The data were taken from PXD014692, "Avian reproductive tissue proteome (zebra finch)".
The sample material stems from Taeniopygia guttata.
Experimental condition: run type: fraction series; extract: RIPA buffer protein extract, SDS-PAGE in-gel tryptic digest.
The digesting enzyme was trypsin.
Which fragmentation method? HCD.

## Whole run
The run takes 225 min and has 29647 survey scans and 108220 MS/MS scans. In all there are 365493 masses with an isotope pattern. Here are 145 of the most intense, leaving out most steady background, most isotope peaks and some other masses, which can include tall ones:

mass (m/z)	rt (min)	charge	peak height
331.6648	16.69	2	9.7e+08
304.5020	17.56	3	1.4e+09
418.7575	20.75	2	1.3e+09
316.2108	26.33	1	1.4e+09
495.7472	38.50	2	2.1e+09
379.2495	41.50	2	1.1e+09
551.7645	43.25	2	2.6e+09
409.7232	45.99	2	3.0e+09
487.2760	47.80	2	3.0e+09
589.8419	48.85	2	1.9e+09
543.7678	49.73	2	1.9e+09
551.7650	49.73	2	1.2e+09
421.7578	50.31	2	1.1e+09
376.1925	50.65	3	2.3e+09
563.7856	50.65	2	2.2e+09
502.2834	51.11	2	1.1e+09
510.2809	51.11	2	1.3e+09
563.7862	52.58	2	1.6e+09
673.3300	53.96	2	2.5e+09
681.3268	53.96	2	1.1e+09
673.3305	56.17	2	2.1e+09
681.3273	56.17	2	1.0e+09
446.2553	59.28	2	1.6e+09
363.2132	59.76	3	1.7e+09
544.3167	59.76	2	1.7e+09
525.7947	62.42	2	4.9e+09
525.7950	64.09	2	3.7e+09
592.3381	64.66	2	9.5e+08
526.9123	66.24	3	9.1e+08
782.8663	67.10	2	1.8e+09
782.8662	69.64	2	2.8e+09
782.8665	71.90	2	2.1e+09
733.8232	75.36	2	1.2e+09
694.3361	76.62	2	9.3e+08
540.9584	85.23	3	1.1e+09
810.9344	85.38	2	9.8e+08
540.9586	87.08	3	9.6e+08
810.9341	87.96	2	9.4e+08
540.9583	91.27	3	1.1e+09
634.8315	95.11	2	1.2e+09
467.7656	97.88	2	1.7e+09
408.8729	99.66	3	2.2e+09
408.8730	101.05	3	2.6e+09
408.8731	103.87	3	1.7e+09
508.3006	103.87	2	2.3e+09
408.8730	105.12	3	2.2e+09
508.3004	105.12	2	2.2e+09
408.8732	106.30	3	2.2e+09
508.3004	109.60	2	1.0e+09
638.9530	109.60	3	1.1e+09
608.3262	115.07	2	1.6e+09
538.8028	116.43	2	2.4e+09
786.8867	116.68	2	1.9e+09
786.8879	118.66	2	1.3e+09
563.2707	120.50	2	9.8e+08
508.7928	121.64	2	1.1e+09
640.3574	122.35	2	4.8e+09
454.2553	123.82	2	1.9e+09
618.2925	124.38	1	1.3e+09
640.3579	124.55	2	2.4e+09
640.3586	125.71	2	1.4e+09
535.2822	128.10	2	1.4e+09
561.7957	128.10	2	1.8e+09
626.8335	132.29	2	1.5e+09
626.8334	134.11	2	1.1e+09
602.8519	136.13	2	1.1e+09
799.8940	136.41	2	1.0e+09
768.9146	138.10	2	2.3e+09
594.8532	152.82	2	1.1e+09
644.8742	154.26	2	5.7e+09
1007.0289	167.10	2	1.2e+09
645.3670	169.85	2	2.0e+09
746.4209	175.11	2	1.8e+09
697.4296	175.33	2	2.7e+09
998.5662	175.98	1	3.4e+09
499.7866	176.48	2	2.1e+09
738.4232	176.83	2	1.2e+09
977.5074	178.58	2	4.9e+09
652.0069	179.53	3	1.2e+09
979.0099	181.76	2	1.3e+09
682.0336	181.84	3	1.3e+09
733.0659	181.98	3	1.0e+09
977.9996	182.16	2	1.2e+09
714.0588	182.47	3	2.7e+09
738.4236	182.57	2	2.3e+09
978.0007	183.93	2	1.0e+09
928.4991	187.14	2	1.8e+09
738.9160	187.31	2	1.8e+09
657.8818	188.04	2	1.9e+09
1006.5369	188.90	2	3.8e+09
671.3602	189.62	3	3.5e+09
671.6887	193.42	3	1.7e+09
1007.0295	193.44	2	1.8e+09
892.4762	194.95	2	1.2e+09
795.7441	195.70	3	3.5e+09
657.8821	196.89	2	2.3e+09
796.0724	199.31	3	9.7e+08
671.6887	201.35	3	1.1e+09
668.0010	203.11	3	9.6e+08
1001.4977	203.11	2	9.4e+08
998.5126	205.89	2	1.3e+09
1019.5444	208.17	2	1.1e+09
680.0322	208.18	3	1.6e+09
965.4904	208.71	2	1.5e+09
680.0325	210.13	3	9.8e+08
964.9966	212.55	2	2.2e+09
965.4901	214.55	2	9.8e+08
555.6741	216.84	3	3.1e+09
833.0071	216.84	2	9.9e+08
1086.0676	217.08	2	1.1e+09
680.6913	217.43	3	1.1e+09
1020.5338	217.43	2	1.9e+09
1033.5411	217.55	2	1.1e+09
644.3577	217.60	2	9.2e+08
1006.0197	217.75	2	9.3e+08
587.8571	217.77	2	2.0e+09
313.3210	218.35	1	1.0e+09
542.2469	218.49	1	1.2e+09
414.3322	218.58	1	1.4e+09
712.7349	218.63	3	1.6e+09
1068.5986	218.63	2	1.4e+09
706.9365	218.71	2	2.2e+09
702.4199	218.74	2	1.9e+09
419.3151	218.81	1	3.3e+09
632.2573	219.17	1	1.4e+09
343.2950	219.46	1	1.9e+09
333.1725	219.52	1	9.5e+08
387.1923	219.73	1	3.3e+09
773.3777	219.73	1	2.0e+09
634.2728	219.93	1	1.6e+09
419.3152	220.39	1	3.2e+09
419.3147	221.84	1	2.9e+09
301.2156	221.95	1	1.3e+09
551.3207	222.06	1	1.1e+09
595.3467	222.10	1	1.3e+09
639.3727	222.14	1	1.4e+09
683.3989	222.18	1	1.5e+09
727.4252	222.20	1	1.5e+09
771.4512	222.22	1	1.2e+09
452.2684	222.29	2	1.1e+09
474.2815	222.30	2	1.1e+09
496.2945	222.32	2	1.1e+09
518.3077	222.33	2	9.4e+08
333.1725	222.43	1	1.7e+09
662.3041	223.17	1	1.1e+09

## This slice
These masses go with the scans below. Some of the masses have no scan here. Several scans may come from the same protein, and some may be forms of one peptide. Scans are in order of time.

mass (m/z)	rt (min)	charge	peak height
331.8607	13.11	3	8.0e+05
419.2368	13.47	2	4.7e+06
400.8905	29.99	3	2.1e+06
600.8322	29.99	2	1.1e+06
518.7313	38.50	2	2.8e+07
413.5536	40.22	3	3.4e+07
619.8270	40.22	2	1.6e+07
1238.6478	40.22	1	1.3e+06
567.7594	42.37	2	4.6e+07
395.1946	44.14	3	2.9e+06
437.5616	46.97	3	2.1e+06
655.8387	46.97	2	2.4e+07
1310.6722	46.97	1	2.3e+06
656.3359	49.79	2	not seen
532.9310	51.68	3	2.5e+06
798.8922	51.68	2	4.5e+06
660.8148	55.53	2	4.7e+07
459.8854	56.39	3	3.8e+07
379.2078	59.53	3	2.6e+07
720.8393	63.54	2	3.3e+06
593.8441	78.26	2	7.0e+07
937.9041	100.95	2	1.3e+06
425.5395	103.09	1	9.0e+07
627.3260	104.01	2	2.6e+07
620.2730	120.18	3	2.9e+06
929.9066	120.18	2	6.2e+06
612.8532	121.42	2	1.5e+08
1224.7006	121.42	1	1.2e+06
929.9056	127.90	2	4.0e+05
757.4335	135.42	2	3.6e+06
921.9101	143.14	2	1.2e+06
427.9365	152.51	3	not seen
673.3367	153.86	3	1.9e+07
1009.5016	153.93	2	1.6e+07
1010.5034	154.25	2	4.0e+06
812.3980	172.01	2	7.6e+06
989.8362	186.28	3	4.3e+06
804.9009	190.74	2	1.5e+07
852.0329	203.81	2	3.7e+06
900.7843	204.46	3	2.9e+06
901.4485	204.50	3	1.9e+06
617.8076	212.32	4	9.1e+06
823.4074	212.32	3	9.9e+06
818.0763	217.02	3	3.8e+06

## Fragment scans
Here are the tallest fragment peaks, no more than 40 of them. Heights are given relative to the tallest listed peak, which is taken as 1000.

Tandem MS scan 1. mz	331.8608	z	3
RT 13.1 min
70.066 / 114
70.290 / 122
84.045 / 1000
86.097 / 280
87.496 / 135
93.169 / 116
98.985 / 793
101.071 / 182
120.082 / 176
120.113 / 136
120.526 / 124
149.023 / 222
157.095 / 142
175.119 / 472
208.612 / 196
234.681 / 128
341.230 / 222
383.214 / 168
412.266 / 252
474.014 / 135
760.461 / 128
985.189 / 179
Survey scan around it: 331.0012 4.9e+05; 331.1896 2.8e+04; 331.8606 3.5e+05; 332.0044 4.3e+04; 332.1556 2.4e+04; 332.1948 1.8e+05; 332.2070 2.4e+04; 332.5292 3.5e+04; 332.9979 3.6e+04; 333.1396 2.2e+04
First choice: RAIAQAAHR (80%)
From: Proteasome subunit beta type-5 (PSMB5, A0A674GR65), if the peptide is right
Fragment annotation: {"175.119": "y1", "383.214": "y3", "341.230": "b3", "412.266": "b4", "84.045": "imm. Q-NH3", "86.097": "imm. L/I", "101.071": "imm. Q"}

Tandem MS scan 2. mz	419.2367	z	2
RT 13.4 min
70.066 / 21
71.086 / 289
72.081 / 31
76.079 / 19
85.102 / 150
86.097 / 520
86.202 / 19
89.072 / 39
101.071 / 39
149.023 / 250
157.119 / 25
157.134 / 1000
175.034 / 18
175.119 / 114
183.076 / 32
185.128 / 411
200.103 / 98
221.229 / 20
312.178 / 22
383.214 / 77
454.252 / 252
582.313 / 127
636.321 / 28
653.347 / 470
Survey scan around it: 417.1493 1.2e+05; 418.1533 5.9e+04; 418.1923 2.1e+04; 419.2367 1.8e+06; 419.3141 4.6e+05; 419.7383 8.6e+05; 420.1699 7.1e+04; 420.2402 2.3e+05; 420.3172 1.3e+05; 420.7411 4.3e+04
First choice: AIAQAAHR (99%)
From: Proteasome subunit beta type-5 (PSMB5, A0A674GR65)
Fragment annotation: {"175.119": "y1", "312.178": "y2", "383.214": "y3", "454.252": "y4", "582.313": "y5", "653.347": "y6", "185.128": "b2", "636.321": "y6-NH3", "157.134": "a2", "200.103": "int(AQ)", "86.097": "imm. L/I", "101.071": "imm. Q"}

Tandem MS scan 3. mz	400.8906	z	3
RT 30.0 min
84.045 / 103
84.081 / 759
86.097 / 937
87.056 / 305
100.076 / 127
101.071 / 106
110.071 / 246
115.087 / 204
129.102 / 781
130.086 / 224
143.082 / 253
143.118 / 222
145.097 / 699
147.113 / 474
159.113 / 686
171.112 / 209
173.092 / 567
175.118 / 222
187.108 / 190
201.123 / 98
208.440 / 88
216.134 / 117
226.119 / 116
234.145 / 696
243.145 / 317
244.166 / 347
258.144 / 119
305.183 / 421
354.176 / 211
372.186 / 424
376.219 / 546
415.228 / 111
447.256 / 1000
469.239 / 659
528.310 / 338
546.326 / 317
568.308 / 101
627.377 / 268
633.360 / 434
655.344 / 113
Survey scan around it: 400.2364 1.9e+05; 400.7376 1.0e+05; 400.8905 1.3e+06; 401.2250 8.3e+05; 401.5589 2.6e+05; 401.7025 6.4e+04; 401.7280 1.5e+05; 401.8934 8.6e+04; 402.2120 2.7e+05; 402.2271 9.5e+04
First choice: NKEPVSVAAASK (99%)
From: Proteasome subunit beta type-5 (PSMB5, A0A674GR65)
Fragment annotation: {"147.113": "y1", "234.145": "y2", "305.183": "y3", "376.219": "y4", "447.256": "y5", "546.326": "y6", "633.360": "y7", "243.145": "b2", "372.186": "b3", "469.239": "b4", "568.308": "b5", "655.344": "b6", "129.102": "y1-H2O", "130.086": "y1-NH3", "216.134": "y2-H2O", "528.310": "y6-H2O", "226.119": "b2-NH3", "354.176": "b3-H2O", "87.056": "a1", "115.087": "int(AA-CO)", "143.082": "int(AA)", "143.118": "int(VA-CO)", "159.113": "int(VS-CO)", "171.112": "int(VA)", "187.108": "int(VS)", "258.144": "int(KE)", "84.045": "imm. E-H2O", "84.081": "imm. K-NH3"}

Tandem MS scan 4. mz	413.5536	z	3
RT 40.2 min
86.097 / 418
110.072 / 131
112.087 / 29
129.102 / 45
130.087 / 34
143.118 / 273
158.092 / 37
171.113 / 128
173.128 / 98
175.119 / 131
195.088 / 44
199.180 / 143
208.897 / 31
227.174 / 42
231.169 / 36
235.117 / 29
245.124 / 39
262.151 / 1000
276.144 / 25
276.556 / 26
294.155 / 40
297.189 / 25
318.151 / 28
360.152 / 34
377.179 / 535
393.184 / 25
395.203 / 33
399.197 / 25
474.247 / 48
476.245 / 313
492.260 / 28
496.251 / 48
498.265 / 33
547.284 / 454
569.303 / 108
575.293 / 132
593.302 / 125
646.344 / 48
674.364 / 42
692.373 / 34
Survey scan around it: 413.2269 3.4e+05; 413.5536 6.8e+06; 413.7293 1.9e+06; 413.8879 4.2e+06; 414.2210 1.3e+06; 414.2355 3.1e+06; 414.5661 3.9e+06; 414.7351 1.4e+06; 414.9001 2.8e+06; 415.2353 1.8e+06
First choice: TPHGVTVAVDSR (99%)
From: Proteasome subunit beta type-5 (PSMB5, A0A674GR65)
Fragment annotation: {"175.119": "y1", "262.151": "y2", "377.179": "y3", "476.245": "y4", "547.284": "y5", "646.344": "y6", "569.303": "y11(2+)", "393.184": "b4", "492.260": "b5", "593.302": "b6", "692.373": "b7", "158.092": "y1-NH3", "245.124": "y2-NH3", "360.152": "y3-NH3", "318.151": "b3-H2O", "474.247": "b5-H2O", "575.293": "b6-H2O", "674.364": "b7-H2O", "171.113": "a2", "195.088": "int(HG)", "235.117": "int(PH)", "294.155": "int(HGV)", "395.203": "int(HGVT)", "110.072": "imm. H", "112.087": "imm. R-NH3"}

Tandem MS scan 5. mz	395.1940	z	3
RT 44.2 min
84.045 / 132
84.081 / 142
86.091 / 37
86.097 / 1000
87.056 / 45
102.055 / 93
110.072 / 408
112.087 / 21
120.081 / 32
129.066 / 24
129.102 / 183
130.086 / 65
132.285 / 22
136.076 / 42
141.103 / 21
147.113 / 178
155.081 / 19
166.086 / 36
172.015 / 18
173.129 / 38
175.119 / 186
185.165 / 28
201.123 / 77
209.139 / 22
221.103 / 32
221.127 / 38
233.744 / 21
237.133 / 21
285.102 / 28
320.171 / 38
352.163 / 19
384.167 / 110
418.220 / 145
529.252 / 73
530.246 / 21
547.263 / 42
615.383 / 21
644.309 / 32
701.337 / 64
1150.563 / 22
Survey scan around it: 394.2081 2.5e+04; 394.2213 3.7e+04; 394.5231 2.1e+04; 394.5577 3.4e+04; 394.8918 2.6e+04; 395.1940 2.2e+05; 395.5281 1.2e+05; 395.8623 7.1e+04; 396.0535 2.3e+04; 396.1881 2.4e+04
First choice: VM[+15.9949]HVGPEGWR (99%)
From: Proteasome subunit beta type-5 (PSMB5, A0A674GR65)
Fragment annotation: {"175.119": "y1", "418.220": "y3", "547.263": "y4", "644.309": "y5", "701.337": "y6", "384.167": "b3", "529.252": "y4-H2O", "320.171": "b3-CH4SO", "84.045": "imm. E-H2O", "102.055": "imm. E", "110.072": "imm. H", "112.087": "imm. R-NH3"}

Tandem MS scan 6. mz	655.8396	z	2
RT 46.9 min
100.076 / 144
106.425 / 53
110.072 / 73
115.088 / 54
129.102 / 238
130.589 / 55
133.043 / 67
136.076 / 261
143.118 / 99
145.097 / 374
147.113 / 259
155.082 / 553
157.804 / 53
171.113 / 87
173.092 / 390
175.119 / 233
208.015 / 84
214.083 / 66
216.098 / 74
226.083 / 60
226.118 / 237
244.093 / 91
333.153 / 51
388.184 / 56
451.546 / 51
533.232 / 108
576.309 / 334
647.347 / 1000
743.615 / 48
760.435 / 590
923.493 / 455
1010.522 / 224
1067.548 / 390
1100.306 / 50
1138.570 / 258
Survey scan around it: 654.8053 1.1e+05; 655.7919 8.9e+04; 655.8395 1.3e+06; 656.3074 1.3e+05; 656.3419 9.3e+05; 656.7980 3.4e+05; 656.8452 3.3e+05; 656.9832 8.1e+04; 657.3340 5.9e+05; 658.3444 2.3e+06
First choice: ATAGSYIASQSVR (99%)
From: Proteasome subunit beta type-5 (PSMB5, A0A674GR65)
Fragment annotation: {"175.119": "y1", "576.309": "y5", "647.347": "y6", "760.435": "y7", "923.493": "y8", "1010.522": "y9", "1067.548": "y10", "173.092": "b2", "388.184": "b5", "155.082": "b2-H2O", "226.118": "b3-H2O", "533.232": "b6-H2O", "145.097": "a2", "216.098": "int(SQ)", "136.076": "imm. Y"}

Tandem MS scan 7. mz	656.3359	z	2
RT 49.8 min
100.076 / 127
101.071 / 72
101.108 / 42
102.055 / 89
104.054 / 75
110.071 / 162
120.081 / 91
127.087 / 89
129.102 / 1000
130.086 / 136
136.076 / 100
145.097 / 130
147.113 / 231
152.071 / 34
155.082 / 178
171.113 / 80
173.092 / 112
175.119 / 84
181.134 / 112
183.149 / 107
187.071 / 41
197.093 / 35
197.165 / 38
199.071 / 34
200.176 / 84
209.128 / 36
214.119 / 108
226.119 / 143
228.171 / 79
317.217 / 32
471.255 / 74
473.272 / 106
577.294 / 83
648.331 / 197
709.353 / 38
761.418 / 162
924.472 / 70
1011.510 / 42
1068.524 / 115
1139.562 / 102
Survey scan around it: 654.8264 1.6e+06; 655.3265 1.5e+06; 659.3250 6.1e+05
Compared with scan 6, the neutral mass is about 0.99 Da heavier. The peaks in common include that scan's b2 and y1. Moved by the same mass: that scan's y5 to 577.294, y6 to 648.331, y7 to 761.418, y8 to 924.472, y9 to 1011.510.
First choice: ATAGSYIASQ[+0.9840]SVR (85%)
From: Proteasome subunit beta type-5 (PSMB5, A0A674GR65)
Fragment annotation: {"175.119": "y1", "577.294": "y5", "648.331": "y6", "761.418": "y7", "924.472": "y8", "1011.510": "y9", "1068.524": "y10", "1139.562": "y11", "173.092": "b2", "155.082": "b2-H2O", "226.119": "b3-H2O", "145.097": "a2", "136.076": "imm. Y"}

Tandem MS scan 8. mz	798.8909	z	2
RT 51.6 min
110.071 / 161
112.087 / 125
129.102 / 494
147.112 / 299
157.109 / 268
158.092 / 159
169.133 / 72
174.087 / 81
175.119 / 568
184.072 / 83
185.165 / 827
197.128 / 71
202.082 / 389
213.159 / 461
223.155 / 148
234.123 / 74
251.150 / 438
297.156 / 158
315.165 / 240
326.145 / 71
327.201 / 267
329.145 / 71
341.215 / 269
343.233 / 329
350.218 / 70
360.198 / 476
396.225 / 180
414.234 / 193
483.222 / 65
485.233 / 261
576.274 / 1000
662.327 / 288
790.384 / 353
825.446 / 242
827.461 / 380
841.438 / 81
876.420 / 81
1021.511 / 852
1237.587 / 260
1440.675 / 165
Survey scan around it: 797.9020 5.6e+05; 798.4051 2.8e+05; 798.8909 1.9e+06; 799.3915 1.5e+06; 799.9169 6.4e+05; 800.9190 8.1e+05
First choice: RGPGLYYVDSEGQR (90%)
From: Proteasome subunit beta type-5 (PSMB5, A0A674GR65)
Fragment annotation: {"175.119": "y1", "360.198": "y3", "576.274": "y5", "1440.675": "y13", "1021.511": "b9", "1237.587": "b11", "157.109": "y1-H2O", "158.092": "y1-NH3", "112.087": "imm. R-NH3"}

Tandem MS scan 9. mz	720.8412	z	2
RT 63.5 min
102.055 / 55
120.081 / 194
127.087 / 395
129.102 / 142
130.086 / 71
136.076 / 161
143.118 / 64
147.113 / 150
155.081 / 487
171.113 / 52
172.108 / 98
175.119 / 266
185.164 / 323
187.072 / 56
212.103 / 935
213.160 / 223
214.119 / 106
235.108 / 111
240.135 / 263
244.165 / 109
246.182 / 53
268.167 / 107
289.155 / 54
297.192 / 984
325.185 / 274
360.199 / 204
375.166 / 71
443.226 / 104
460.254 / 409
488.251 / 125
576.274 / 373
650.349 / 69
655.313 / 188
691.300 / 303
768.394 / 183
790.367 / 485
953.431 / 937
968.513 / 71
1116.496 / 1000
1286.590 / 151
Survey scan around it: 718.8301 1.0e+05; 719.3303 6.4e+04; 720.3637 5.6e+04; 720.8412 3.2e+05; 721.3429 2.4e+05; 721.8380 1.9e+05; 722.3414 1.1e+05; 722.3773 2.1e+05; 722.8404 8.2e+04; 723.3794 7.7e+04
Compared with scan 8, this peptide measures about 156.10 Da lighter. Recurring here: that scan's y1, y3 and y5.
First choice: GPGLYYVDSEGQR (99%)
From: Proteasome subunit beta type-5 (PSMB5, A0A674GR65)
Fragment annotation: {"175.119": "y1", "360.199": "y3", "576.274": "y5", "691.300": "y6", "790.367": "y7", "953.431": "y8", "1116.496": "y9", "1286.590": "y11", "155.081": "b2", "212.103": "b3", "325.185": "b4", "488.251": "b5", "127.087": "a2", "297.192": "a4", "460.254": "a5", "143.118": "int(GL-CO)", "171.113": "int(GL)", "187.072": "int(EG)", "268.167": "int(PGL)", "102.055": "imm. E", "136.076": "imm. Y"}

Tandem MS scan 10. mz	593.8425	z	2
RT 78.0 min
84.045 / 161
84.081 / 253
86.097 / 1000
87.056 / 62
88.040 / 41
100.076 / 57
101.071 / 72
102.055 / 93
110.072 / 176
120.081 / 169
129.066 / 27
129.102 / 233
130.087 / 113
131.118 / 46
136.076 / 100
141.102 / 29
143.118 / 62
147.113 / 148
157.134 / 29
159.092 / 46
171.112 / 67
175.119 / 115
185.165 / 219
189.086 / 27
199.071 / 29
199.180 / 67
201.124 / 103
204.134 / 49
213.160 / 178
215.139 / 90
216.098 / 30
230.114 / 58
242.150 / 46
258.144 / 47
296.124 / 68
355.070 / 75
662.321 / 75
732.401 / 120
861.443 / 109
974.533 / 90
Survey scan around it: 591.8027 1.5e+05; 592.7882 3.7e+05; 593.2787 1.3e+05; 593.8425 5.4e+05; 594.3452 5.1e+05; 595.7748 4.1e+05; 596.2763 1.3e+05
First choice: VLIEGSINSVR (70%)
From: Actin-related protein 2/3 complex subunit 4 (B5FYW3), if the peptide is right
Fragment annotation: {"175.119": "y1", "732.401": "y7", "861.443": "y8", "974.533": "y9", "213.160": "b2", "185.165": "a2", "258.144": "int(GSI)", "84.045": "imm. E-H2O", "86.097": "imm. L/I", "87.056": "imm. N", "102.055": "imm. E"}

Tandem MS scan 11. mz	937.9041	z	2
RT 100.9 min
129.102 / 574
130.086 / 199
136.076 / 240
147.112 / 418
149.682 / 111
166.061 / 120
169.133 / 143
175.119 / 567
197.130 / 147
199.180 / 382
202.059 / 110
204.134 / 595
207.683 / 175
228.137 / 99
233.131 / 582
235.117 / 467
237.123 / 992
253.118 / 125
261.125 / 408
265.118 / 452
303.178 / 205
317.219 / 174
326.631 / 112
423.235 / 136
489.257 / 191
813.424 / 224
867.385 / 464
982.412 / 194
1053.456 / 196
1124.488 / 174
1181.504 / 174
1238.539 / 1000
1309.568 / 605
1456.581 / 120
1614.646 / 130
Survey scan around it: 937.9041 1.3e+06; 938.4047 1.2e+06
First choice: M[+15.9949]LGTM[+15.9949]AGGAADC[+57.0215]AFWQR (99%)
From: Proteasome subunit beta type-5 (PSMB5, A0A674GR65)
Fragment annotation: {"175.119": "y1", "303.178": "y2", "489.257": "y3", "867.385": "y6", "982.412": "y7", "1053.456": "y8", "1124.488": "y9", "1181.504": "y10", "1238.539": "y11", "1309.568": "y12", "1456.581": "y13", "1614.646": "y15", "261.125": "b2", "233.131": "a2"}

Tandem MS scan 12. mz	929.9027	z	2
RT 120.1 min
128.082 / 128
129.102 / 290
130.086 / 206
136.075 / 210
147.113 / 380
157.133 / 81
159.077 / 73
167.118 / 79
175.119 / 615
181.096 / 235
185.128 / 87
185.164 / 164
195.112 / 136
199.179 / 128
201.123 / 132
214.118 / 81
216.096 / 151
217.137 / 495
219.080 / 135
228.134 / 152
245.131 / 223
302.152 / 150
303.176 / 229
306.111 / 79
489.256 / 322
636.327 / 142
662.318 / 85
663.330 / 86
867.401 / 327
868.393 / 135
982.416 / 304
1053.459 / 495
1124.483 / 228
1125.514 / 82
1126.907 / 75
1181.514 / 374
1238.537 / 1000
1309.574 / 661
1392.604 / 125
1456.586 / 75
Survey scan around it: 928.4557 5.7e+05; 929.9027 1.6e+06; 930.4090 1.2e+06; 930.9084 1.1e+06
Compared with scan 11, this peptide measures about 16.00 Da lighter. Shared peaks include that scan's y6, y7, y8, y9, y10, y11, y12 and y13.
First choice: MLGTM[+15.9949]AGGAADC[+57.0215]AFWQR (99%)
From: Proteasome subunit beta type-5 (PSMB5, A0A674GR65)
Fragment annotation: {"175.119": "y1", "303.176": "y2", "489.256": "y3", "636.327": "y4", "867.401": "y6", "982.416": "y7", "1053.459": "y8", "1124.483": "y9", "1181.514": "y10", "1238.537": "y11", "1309.574": "y12", "1456.586": "y13", "245.131": "b2", "302.152": "b3", "1392.604": "y13-CH4SO", "217.137": "a2", "159.077": "int(GT)", "219.080": "int(M[+15.9949]A)", "306.111": "int(GTM[+15.9949])"}

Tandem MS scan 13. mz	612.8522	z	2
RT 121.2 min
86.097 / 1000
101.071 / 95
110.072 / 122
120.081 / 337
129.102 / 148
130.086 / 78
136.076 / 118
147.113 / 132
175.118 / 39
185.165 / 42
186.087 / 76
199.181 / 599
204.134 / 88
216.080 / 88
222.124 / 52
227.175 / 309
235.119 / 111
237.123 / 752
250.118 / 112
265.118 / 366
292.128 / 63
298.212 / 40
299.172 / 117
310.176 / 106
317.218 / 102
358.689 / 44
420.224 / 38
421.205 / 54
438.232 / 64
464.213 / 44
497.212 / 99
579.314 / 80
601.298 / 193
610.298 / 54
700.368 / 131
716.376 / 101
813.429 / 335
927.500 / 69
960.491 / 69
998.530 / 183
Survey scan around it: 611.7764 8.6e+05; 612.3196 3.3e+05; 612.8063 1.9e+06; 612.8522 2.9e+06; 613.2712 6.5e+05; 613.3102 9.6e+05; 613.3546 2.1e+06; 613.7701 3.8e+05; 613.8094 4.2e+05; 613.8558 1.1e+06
First choice: LLANLVYQYK (99%)
From: Proteasome subunit beta type-5 (PSMB5, A0A674GR65)
Fragment annotation: {"147.113": "y1", "310.176": "y2", "438.232": "y3", "601.298": "y4", "700.368": "y5", "927.500": "y7", "998.530": "y8", "227.175": "b2", "298.212": "b3", "129.102": "y1-H2O", "130.086": "y1-NH3", "420.224": "y3-H2O", "421.205": "y3-NH3", "199.181": "a2", "186.087": "int(AN)", "292.128": "int(YQ)", "299.172": "int(LAN)", "86.097": "imm. L/I", "101.071": "imm. Q", "136.076": "imm. Y"}

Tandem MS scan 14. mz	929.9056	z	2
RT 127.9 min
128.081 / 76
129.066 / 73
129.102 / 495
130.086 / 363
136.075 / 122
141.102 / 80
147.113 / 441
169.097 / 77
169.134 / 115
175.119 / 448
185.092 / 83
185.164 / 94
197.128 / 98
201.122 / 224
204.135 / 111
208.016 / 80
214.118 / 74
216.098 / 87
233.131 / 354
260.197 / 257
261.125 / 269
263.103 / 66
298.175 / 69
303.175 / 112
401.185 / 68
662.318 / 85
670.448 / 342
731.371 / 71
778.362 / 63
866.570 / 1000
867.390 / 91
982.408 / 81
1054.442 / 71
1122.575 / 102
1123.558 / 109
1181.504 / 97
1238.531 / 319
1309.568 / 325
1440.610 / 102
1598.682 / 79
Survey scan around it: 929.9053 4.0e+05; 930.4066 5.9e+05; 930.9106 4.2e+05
Same precursor as scan 12, but 8 min later. A modification may sit on another residue here, which would move the fragments between the two sites. Recurring here: scan 12's y1, y2, y6, y7, y10, y11 and y12.
First choice: M[+15.9949]LGTMAGGAADC[+57.0215]AFWQR (99%)
From: Proteasome subunit beta type-5 (PSMB5, A0A674GR65)
Fragment annotation: {"175.119": "y1", "303.175": "y2", "867.390": "y6", "982.408": "y7", "1181.504": "y10", "1238.531": "y11", "1309.568": "y12", "1440.610": "y13", "1598.682": "y15", "261.125": "b2", "197.128": "b2-CH4SO", "401.185": "b4-H2O", "233.131": "a2"}

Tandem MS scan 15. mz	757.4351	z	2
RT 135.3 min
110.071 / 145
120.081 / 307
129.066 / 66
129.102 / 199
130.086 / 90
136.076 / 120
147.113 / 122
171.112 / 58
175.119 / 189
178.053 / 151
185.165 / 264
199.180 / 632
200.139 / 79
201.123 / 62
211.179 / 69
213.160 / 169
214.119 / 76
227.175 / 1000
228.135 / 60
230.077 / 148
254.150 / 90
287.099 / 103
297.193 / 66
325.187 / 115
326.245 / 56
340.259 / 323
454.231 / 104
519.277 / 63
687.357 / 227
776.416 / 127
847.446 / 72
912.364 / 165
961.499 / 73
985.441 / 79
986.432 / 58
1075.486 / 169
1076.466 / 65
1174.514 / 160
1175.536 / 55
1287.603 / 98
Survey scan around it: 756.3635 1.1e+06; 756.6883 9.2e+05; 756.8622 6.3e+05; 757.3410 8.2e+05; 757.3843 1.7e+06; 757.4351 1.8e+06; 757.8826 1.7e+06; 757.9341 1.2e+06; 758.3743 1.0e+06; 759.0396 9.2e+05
First choice: LLLVNNAGSLGDISK (99%)
From: Sepiapterin reductase (A0A674H312)
Fragment annotation: {"147.113": "y1", "519.277": "y5", "776.416": "y8", "847.446": "y9", "961.499": "y10", "227.175": "b2", "340.259": "b3", "129.102": "y1-H2O", "130.086": "y1-NH3", "199.180": "a2", "326.245": "int(LLV)"}

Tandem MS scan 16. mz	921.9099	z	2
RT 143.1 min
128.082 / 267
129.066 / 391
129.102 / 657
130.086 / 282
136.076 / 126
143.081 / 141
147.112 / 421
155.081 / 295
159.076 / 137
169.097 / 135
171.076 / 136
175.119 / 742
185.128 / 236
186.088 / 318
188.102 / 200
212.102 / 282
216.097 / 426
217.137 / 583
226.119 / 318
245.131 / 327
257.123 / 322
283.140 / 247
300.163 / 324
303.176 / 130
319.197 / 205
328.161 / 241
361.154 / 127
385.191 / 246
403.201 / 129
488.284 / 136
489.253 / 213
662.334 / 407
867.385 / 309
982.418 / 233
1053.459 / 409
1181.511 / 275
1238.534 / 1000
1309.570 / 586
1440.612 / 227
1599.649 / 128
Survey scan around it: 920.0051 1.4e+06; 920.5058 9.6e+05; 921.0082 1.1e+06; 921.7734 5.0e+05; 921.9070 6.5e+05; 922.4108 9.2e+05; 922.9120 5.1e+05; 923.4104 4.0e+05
Compared with scan 12, the neutral mass is about 15.99 Da lighter. Recurring here: scan 12's y2, y3, y6, y7, y8, y10, y11 and y12. Shifted by that mass: scan 12's y13 to 1440.612.
First choice: MLGTMAGGAADC[+57.0215]AFWQR (99%)
From: Proteasome subunit beta type-5 (PSMB5, A0A674GR65)
Fragment annotation: {"175.119": "y1", "303.176": "y2", "489.253": "y3", "867.385": "y6", "982.418": "y7", "1053.459": "y8", "1181.511": "y10", "1238.534": "y11", "1309.570": "y12", "1440.612": "y13", "245.131": "b2", "403.201": "b4", "385.191": "b4-H2O", "217.137": "a2", "129.066": "int(AG)", "143.081": "int(AA)", "159.076": "int(GT)", "186.088": "int(AGG)", "257.123": "int(AGGA)", "361.154": "int(GTMA)"}

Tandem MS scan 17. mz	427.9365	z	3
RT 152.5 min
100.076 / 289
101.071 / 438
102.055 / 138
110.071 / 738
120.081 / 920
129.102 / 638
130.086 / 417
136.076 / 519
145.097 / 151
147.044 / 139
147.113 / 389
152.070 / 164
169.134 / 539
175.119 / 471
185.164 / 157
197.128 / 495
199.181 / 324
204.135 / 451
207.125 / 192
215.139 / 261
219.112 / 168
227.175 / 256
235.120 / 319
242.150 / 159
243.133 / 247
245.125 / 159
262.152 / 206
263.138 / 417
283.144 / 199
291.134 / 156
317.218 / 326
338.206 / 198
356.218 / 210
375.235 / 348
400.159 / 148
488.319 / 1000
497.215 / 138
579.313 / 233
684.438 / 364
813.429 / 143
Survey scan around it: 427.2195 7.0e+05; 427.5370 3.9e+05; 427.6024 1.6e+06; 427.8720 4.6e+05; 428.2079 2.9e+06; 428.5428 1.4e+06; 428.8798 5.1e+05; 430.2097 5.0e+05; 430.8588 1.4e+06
First choice: ELLLQPVIISR isolated at M+1 (99%)
From: Actin-related protein 2/3 complex subunit 4 (B5FYW3)
Fragment annotation: {"175.119": "y1", "262.152": "y2", "375.235": "y3", "488.319": "y4", "684.438": "y6", "243.133": "b2", "356.218": "b3", "245.125": "y2-NH3", "338.206": "b3-H2O", "102.055": "a1", "215.139": "a2", "101.071": "imm. Q"}

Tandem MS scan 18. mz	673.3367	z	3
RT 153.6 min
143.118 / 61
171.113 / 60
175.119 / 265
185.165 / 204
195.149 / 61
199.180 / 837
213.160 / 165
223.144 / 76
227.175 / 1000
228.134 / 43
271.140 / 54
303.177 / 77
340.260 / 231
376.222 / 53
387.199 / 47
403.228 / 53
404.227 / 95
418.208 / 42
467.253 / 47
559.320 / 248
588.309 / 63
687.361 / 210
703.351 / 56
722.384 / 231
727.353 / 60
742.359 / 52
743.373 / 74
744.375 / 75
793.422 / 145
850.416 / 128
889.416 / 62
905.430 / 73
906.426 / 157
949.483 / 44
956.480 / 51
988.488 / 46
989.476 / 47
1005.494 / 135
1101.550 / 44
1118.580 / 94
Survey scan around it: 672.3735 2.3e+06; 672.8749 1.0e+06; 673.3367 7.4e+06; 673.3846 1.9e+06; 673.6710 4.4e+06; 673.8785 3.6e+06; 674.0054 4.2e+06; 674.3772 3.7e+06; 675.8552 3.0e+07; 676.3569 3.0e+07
First choice: VAGAAFAVGSGSSYAYGVLDR (90%)
From: Proteasome subunit beta type-5 (PSMB5, A0A674GR65)
Fragment annotation: {"175.119": "y1", "403.228": "y3", "559.320": "y5", "722.384": "y6", "793.422": "y7", "956.480": "y8", "171.113": "b2", "228.134": "b3", "588.309": "b7", "742.359": "y15-H2O(2+)", "143.118": "a2", "271.140": "int(AGAA)"}

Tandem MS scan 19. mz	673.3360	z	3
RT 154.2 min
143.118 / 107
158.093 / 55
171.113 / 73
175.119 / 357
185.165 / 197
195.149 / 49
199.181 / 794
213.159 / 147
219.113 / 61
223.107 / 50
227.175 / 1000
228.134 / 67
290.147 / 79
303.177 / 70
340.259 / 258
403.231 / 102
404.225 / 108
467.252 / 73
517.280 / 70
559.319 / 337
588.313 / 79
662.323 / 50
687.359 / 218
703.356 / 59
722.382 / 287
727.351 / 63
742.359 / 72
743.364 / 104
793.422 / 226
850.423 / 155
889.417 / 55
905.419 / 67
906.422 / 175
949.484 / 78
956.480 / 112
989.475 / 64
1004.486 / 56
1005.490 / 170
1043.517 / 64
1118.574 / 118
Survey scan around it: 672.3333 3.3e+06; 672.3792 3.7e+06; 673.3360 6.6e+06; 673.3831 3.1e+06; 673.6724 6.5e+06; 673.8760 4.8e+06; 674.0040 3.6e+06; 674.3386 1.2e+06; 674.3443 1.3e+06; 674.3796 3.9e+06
The same precursor as scan 18. Recurring here: scan 18's b3, b7, y1, y3, y5, y6, y7 and y8.
First choice: VAGAAFAVGSGSSYAYGVLDR (99%)
From: Proteasome subunit beta type-5 (PSMB5, A0A674GR65)
Fragment annotation: {"175.119": "y1", "290.147": "y2", "403.231": "y3", "559.319": "y5", "722.382": "y6", "793.422": "y7", "956.480": "y8", "1043.517": "y9", "171.113": "b2", "228.134": "b3", "517.280": "b6", "588.313": "b7", "158.093": "y1-NH3", "742.359": "y15-H2O(2+)", "143.118": "a2"}

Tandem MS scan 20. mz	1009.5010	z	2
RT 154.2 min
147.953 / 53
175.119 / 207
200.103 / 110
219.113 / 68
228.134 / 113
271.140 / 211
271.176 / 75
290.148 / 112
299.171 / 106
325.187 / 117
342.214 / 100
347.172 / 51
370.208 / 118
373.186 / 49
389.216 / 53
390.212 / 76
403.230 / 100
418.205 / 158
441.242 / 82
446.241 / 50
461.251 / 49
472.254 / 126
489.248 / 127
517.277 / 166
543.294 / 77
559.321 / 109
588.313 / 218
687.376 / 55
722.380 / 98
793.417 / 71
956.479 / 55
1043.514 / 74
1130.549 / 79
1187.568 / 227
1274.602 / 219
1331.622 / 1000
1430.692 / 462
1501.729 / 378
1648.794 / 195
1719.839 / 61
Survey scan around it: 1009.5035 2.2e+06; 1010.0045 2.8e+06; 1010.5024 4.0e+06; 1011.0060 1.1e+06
Same neutral mass as scan 18, at another charge. Recurring here: scan 18's b3, b7, y1, y3, y5, y6, y7 and y8.
First choice: VAGAAFAVGSGSSYAYGVLDR (99%)
From: Proteasome subunit beta type-5 (PSMB5, A0A674GR65)
Fragment annotation: {"175.119": "y1", "290.148": "y2", "403.230": "y3", "559.321": "y5", "722.380": "y6", "793.417": "y7", "956.479": "y8", "1043.514": "y9", "1130.549": "y10", "1187.568": "y11", "1274.602": "y12", "1331.622": "y13", "1430.692": "y14", "1501.729": "y15", "1648.794": "y16", "1719.839": "y17", "228.134": "b3", "299.171": "b4", "370.208": "b5", "517.277": "b6", "588.313": "b7", "687.376": "b8", "271.176": "a4", "342.214": "a5", "200.103": "int(AGA)", "219.113": "int(AF)", "271.140": "int(AGAA)", "347.172": "int(GAAF)", "389.216": "int(AFAV)"}

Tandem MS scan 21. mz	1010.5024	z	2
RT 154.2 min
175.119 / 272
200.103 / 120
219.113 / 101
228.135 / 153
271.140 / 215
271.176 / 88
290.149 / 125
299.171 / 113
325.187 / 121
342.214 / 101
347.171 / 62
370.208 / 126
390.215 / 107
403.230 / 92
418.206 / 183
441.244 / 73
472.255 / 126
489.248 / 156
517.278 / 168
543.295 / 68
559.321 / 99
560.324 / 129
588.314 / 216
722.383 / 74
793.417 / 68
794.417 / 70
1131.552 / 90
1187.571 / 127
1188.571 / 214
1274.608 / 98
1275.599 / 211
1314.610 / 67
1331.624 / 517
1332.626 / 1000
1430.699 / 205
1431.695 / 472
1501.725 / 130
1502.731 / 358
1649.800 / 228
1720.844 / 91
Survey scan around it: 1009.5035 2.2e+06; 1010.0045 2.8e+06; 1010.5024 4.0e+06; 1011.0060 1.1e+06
First choice: VAGAAFAVGSGSSYAYGVLDR isolated at M+2 (99%)
From: Proteasome subunit beta type-5 (PSMB5, A0A674GR65)
Fragment annotation: {"175.119": "y1", "290.149": "y2", "403.230": "y3", "559.321": "y5", "722.383": "y6", "793.417": "y7", "1187.571": "y11", "1274.608": "y12", "1331.624": "y13", "1430.699": "y14", "1501.725": "y15", "228.135": "b3", "299.171": "b4", "370.208": "b5", "517.278": "b6", "588.314": "b7", "271.176": "a4", "342.214": "a5", "200.103": "int(AGA)", "271.140": "int(AGAA)", "347.171": "int(GAAF)", "560.324": "y5 iso1", "794.417": "y7 iso1", "1188.571": "y11 iso1", "1332.626": "y13 iso1", "1431.695": "y14 iso1", "1502.731": "y15 iso1"}

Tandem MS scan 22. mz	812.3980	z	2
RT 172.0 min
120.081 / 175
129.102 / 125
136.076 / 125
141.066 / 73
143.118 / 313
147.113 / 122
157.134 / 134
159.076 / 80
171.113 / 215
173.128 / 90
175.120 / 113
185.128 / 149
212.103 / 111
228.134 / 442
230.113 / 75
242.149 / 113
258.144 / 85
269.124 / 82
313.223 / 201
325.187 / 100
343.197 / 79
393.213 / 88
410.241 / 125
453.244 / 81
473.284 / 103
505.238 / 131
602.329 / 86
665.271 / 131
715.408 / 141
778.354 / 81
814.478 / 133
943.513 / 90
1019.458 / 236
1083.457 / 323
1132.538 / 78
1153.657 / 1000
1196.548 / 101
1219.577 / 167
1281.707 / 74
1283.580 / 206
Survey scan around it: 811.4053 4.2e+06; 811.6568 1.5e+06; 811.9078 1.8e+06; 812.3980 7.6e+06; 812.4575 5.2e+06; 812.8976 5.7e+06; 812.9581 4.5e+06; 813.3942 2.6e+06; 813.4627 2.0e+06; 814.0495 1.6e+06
First choice: GLGLSLGTM[+15.9949]LC[+57.0215]GWDK (99%)
From: Proteasome subunit beta type-5 (PSMB5, A0A674GR65)
Fragment annotation: {"147.113": "y1", "505.238": "y4", "665.271": "y5", "778.354": "y6", "1083.457": "y9", "1196.548": "y10", "1283.580": "y11", "171.113": "b2", "228.134": "b3", "129.102": "y1-H2O", "1019.458": "y9-CH4SO", "1219.577": "y11-CH4SO", "410.241": "b5-H2O", "143.118": "a2", "258.144": "int(GLS)"}
Probably mixed in: LAGTQPLEVLEAVQR, 2+, precursor 812.46. Ions: y1 175.120, b2 185.128, b3 242.149, b4 343.197, y4 473.284, y5 602.329, y6 715.408, y7 814.478, y10 1153.657

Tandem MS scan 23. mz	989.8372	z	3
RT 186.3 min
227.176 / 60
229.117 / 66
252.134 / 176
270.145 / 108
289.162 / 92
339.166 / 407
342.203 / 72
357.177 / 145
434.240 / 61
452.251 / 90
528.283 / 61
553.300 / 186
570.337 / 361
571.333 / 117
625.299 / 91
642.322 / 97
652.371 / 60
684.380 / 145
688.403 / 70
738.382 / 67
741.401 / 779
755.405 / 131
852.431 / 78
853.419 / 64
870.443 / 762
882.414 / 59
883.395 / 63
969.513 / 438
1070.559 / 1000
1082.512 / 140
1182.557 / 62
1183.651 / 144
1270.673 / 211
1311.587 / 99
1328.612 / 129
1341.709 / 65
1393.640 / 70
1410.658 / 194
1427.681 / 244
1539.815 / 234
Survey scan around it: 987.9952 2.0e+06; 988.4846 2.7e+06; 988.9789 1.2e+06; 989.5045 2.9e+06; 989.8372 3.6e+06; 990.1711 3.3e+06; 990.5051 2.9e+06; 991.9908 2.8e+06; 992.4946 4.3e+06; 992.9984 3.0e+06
First choice: LDLWNLNNDTEVPTASITVEGNPALNR isolated at M+1 (99%)
From: Cytoplasmic dynein 1 intermediate chain 2 (DYNC1I2, A0A674H9L9)
Fragment annotation: {"289.162": "y2", "570.337": "y5", "684.380": "y6", "741.401": "y7", "870.443": "y8", "969.513": "y9", "1070.559": "y10", "1183.651": "y11", "1270.673": "y12", "1341.709": "y13", "1539.815": "y15", "229.117": "b2", "342.203": "b3", "528.283": "b4", "642.322": "b5", "755.405": "b6", "1328.612": "b11", "1427.681": "b12", "853.419": "y8-NH3", "625.299": "b5-NH3", "738.382": "b6-NH3", "852.431": "b7-NH3", "1311.587": "b11-NH3", "1410.658": "b12-NH3", "252.134": "int(PTA-H2O)", "270.145": "int(PTA)", "357.177": "int(PTAS)"}

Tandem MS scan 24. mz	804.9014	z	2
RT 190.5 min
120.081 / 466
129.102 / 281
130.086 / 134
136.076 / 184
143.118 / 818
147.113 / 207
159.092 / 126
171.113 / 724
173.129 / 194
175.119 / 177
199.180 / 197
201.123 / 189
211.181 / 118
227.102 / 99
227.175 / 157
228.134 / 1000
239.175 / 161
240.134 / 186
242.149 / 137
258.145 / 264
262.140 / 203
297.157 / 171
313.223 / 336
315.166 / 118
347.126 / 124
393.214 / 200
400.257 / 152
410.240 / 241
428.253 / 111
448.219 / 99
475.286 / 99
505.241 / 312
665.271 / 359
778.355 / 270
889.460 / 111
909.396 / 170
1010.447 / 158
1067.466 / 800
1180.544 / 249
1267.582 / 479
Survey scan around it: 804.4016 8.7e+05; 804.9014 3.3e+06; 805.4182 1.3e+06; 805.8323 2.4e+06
First choice: GLGLSLGTMLC[+57.0215]GWDK isolated at M+1 (99%)
From: Proteasome subunit beta type-5 (PSMB5, A0A674GR65)
Fragment annotation: {"147.113": "y1", "262.140": "y2", "448.219": "y3", "505.241": "y4", "665.271": "y5", "778.355": "y6", "909.396": "y7", "1010.447": "y8", "1067.466": "y9", "1180.544": "y10", "1267.582": "y11", "171.113": "b2", "228.134": "b3", "428.253": "b5", "129.102": "y1-H2O", "130.086": "y1-NH3", "410.240": "b5-H2O", "143.118": "a2", "400.257": "a5", "173.129": "int(LS-CO)", "201.123": "int(LS)", "240.134": "int(GLS-H2O)", "258.145": "int(GLS)", "159.092": "imm. W"}

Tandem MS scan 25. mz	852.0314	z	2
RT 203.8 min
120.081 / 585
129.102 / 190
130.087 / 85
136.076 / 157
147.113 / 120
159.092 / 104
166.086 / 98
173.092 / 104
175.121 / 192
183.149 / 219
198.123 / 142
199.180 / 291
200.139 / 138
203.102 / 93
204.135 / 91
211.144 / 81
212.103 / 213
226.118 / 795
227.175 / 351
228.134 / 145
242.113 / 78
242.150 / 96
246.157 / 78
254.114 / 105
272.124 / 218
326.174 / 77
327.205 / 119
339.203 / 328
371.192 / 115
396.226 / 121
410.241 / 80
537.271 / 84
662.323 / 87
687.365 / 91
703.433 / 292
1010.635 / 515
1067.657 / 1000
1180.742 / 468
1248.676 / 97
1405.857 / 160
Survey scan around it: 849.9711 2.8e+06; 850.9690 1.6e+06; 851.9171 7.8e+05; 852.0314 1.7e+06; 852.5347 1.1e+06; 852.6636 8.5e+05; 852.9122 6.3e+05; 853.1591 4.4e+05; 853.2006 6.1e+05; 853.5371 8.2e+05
First choice: LLAPQLGPGSALLLLAR (90%)
From: Sepiapterin reductase (A0A674H312)
Fragment annotation: {"175.121": "y1", "246.157": "y2", "1010.635": "y10", "1067.657": "y11", "1180.742": "y12", "1405.857": "y14", "703.433": "y14(2+)", "227.175": "b2", "199.180": "a2", "212.103": "int(GPG)", "242.113": "int(PGS)", "339.203": "int(PQL)", "396.226": "int(PQLG)", "410.241": "int(LAPQ)"}

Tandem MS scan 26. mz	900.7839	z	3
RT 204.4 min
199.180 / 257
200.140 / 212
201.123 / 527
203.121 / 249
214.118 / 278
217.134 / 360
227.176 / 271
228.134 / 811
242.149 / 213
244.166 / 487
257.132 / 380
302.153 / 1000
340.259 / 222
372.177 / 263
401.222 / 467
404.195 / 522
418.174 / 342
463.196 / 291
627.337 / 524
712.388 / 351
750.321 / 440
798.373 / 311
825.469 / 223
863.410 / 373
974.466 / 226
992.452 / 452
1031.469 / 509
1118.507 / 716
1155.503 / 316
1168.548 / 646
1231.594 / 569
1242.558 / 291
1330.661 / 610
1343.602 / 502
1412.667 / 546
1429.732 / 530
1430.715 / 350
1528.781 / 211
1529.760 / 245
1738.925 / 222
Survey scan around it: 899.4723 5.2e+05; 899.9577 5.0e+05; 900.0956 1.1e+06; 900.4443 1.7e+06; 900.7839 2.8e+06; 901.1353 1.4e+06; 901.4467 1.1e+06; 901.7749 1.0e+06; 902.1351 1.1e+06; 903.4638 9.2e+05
First choice: TVVNISSLC[+57.0215]ALEPFPSWALYC[+57.0215]SGK isolated at M+1 (60%)
From: Sepiapterin reductase (A0A674H312), if the peptide is right
Fragment annotation: {"798.373": "y7", "1168.548": "y10", "1412.667": "y12", "863.410": "y15(2+)", "201.123": "b2"}

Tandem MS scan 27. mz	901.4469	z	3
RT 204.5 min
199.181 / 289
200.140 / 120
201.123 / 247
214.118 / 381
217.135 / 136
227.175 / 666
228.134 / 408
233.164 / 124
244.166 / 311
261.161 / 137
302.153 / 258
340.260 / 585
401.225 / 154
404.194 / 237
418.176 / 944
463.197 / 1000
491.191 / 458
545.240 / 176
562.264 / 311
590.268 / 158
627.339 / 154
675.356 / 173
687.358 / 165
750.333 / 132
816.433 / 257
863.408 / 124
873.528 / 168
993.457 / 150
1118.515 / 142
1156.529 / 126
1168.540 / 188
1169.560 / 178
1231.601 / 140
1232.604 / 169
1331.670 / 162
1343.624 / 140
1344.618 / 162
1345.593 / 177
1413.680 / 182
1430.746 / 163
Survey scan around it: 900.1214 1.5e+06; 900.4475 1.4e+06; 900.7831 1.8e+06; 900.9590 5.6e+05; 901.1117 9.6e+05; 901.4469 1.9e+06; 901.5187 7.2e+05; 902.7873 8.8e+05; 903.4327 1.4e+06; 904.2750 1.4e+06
First choice: no reliable match

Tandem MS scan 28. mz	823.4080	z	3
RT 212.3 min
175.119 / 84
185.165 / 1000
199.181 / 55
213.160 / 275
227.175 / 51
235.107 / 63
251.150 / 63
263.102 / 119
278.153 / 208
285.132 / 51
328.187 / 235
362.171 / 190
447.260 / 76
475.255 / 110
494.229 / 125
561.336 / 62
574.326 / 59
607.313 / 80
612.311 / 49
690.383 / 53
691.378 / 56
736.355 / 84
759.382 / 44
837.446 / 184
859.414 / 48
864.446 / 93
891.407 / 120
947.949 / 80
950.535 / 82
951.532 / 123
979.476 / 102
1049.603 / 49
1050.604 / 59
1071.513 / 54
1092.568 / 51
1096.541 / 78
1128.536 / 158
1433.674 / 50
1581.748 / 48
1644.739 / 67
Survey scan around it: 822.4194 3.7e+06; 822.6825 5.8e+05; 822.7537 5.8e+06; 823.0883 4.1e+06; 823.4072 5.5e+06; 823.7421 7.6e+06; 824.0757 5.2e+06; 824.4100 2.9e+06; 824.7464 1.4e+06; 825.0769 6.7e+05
First choice: LVDFVIHFM[+15.9949]EEIDKEISEMK (99%)
From: Actin-related protein 2/3 complex subunit 4 (B5FYW3)
Fragment annotation: {"278.153": "y2", "494.229": "y4", "607.313": "y5", "736.355": "y6", "864.446": "y7", "979.476": "y8", "1092.568": "y9", "1644.739": "y13", "891.407": "y14(2+)", "947.949": "y15(2+)", "1128.536": "y18(2+)", "213.160": "b2", "328.187": "b3", "475.255": "b4", "574.326": "b5", "1433.674": "y12-CH4SO", "859.414": "y14-CH4SO(2+)", "185.165": "a2", "447.260": "a4", "235.107": "int(DF-CO)", "251.150": "int(IH)", "263.102": "int(DF)", "285.132": "int(HF)", "362.171": "int(VDF)"}
Probably mixed in: ENEDDKTVSDLAVVLFETATLR, 3+, precursor 822.42. Ions: y1 175.119, y5 561.336, y7 837.446, y8 950.535, y9 1049.603

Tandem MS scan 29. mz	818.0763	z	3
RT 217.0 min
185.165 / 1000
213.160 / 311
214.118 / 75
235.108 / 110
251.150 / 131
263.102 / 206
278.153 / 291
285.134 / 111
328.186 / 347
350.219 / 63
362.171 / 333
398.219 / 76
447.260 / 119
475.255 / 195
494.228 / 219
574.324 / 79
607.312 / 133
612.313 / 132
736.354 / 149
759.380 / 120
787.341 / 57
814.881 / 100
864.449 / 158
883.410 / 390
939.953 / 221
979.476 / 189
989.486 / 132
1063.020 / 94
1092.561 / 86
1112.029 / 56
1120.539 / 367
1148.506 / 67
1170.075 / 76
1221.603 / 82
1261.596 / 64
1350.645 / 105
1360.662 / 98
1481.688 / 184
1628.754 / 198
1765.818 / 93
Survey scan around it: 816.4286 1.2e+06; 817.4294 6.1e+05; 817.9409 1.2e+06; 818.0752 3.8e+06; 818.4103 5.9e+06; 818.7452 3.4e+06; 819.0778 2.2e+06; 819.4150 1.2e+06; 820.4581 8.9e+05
Against scan 28, this peptide measures about 16.00 Da lighter. The peaks in common include scan 28's b5, y2, y4, y5, y6, y7, y8 and y9. Moved by the same mass, divided by the ion's charge: scan 28's y13 to 1628.754, y14(2+) to 883.410, y15(2+) to 939.953, y18(2+) to 1120.539.
First choice: LVDFVIHFMEEIDKEISEMK (99%)
From: Actin-related protein 2/3 complex subunit 4 (B5FYW3)
Fragment annotation: {"278.153": "y2", "494.228": "y4", "607.312": "y5", "736.354": "y6", "864.449": "y7", "979.476": "y8", "1092.561": "y9", "1221.603": "y10", "1350.645": "y11", "1481.688": "y12", "1628.754": "y13", "814.881": "y13(2+)", "1765.818": "y14", "883.410": "y14(2+)", "939.953": "y15(2+)", "989.486": "y16(2+)", "1063.020": "y17(2+)", "1120.539": "y18(2+)", "1170.075": "y19(2+)", "213.160": "b2", "328.186": "b3", "475.255": "b4", "574.324": "b5", "1360.662": "b11", "1112.029": "y18-NH3(2+)", "185.165": "a2", "447.260": "a4", "235.108": "int(DF-CO)", "251.150": "int(IH)", "263.102": "int(DF)", "285.134": "int(HF)", "350.219": "int(VIH)", "362.171": "int(VDF)", "398.219": "int(IHF)"}

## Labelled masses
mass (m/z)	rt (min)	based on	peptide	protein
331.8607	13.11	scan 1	RAIAQAAHR (uncertain)	PSMB5, if the peptide is right
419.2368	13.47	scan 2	AIAQAAHR	PSMB5
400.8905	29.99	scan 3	NKEPVSVAAASK	PSMB5
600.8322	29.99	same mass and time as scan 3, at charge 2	NKEPVSVAAASK	PSMB5
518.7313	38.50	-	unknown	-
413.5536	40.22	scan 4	TPHGVTVAVDSR	PSMB5
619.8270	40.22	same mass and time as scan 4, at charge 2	TPHGVTVAVDSR	PSMB5
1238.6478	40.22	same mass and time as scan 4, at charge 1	TPHGVTVAVDSR	PSMB5
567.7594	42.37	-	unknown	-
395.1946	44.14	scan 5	VM[+15.9949]HVGPEGWR	PSMB5
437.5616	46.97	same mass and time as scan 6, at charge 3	ATAGSYIASQSVR	PSMB5
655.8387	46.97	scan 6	ATAGSYIASQSVR	PSMB5
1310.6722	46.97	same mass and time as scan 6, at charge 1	ATAGSYIASQSVR	PSMB5
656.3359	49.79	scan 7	ATAGSYIASQ[+0.9840]SVR	PSMB5
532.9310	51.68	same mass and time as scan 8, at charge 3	RGPGLYYVDSEGQR	PSMB5
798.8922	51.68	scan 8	RGPGLYYVDSEGQR	PSMB5
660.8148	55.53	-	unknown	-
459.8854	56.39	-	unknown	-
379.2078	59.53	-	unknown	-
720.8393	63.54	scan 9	GPGLYYVDSEGQR	PSMB5
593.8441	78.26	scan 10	VLIEGSINSVR (uncertain)	Actin-related protein 2/3 complex subunit 4 (B5FYW3), if the peptide is right
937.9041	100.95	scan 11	M[+15.9949]LGTM[+15.9949]AGGAADC[+57.0215]AFWQR	PSMB5
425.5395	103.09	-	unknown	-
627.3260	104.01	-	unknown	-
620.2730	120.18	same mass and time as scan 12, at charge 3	MLGTM[+15.9949]AGGAADC[+57.0215]AFWQR	PSMB5
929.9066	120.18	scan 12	MLGTM[+15.9949]AGGAADC[+57.0215]AFWQR	PSMB5
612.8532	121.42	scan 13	LLANLVYQYK	PSMB5
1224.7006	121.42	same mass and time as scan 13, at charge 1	LLANLVYQYK	PSMB5
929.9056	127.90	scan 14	M[+15.9949]LGTMAGGAADC[+57.0215]AFWQR	PSMB5
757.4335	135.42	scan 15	LLLVNNAGSLGDISK	Sepiapterin reductase (A0A674H312)
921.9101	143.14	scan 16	MLGTMAGGAADC[+57.0215]AFWQR	PSMB5
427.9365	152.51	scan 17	ELLLQPVIISR isolated at M+1	Actin-related protein 2/3 complex subunit 4 (B5FYW3)
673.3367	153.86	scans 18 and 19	VAGAAFAVGSGSSYAYGVLDR	PSMB5
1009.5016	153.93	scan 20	VAGAAFAVGSGSSYAYGVLDR	PSMB5
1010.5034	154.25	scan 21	VAGAAFAVGSGSSYAYGVLDR isolated at M+2	PSMB5
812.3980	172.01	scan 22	GLGLSLGTM[+15.9949]LC[+57.0215]GWDK	PSMB5
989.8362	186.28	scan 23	LDLWNLNNDTEVPTASITVEGNPALNR isolated at M+1	DYNC1I2
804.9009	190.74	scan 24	GLGLSLGTMLC[+57.0215]GWDK isolated at M+1	PSMB5
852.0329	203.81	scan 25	LLAPQLGPGSALLLLAR	Sepiapterin reductase (A0A674H312)
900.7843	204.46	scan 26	TVVNISSLC[+57.0215]ALEPFPSWALYC[+57.0215]SGK isolated at M+1 (uncertain)	Sepiapterin reductase (A0A674H312), if the peptide is right
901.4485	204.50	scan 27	unknown	-
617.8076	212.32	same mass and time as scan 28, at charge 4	LVDFVIHFM[+15.9949]EEIDKEISEMK	Actin-related protein 2/3 complex subunit 4 (B5FYW3)
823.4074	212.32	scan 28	LVDFVIHFM[+15.9949]EEIDKEISEMK	Actin-related protein 2/3 complex subunit 4 (B5FYW3)
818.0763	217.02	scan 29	LVDFVIHFMEEIDKEISEMK	Actin-related protein 2/3 complex subunit 4 (B5FYW3)

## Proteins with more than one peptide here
- Scans 2, 3, 4, 5, 6, 7, 8, 9, 11, 12, 13, 14, 16, 18, 19, 20, 21, 22 and 24: 11 peptides of Proteasome subunit beta type-5 (PSMB5, A0A674GR65). These scans cover residues 159-183, 192-208, 221-292, 311-318 and 328-337 of its 353 residues. Scan 1 may belong here too.
- Scans 15 and 25: 2 peptides of Sepiapterin reductase (A0A674H312). These scans cover residues 73-89 and 161-175 of its 327 residues. Scan 26 may belong here too.
- Scans 17, 28 and 29: 2 peptides of Actin-related protein 2/3 complex subunit 4 (B5FYW3). These scans cover residues 45-55 and 131-150 of its 168 residues. Scan 10 may belong here too.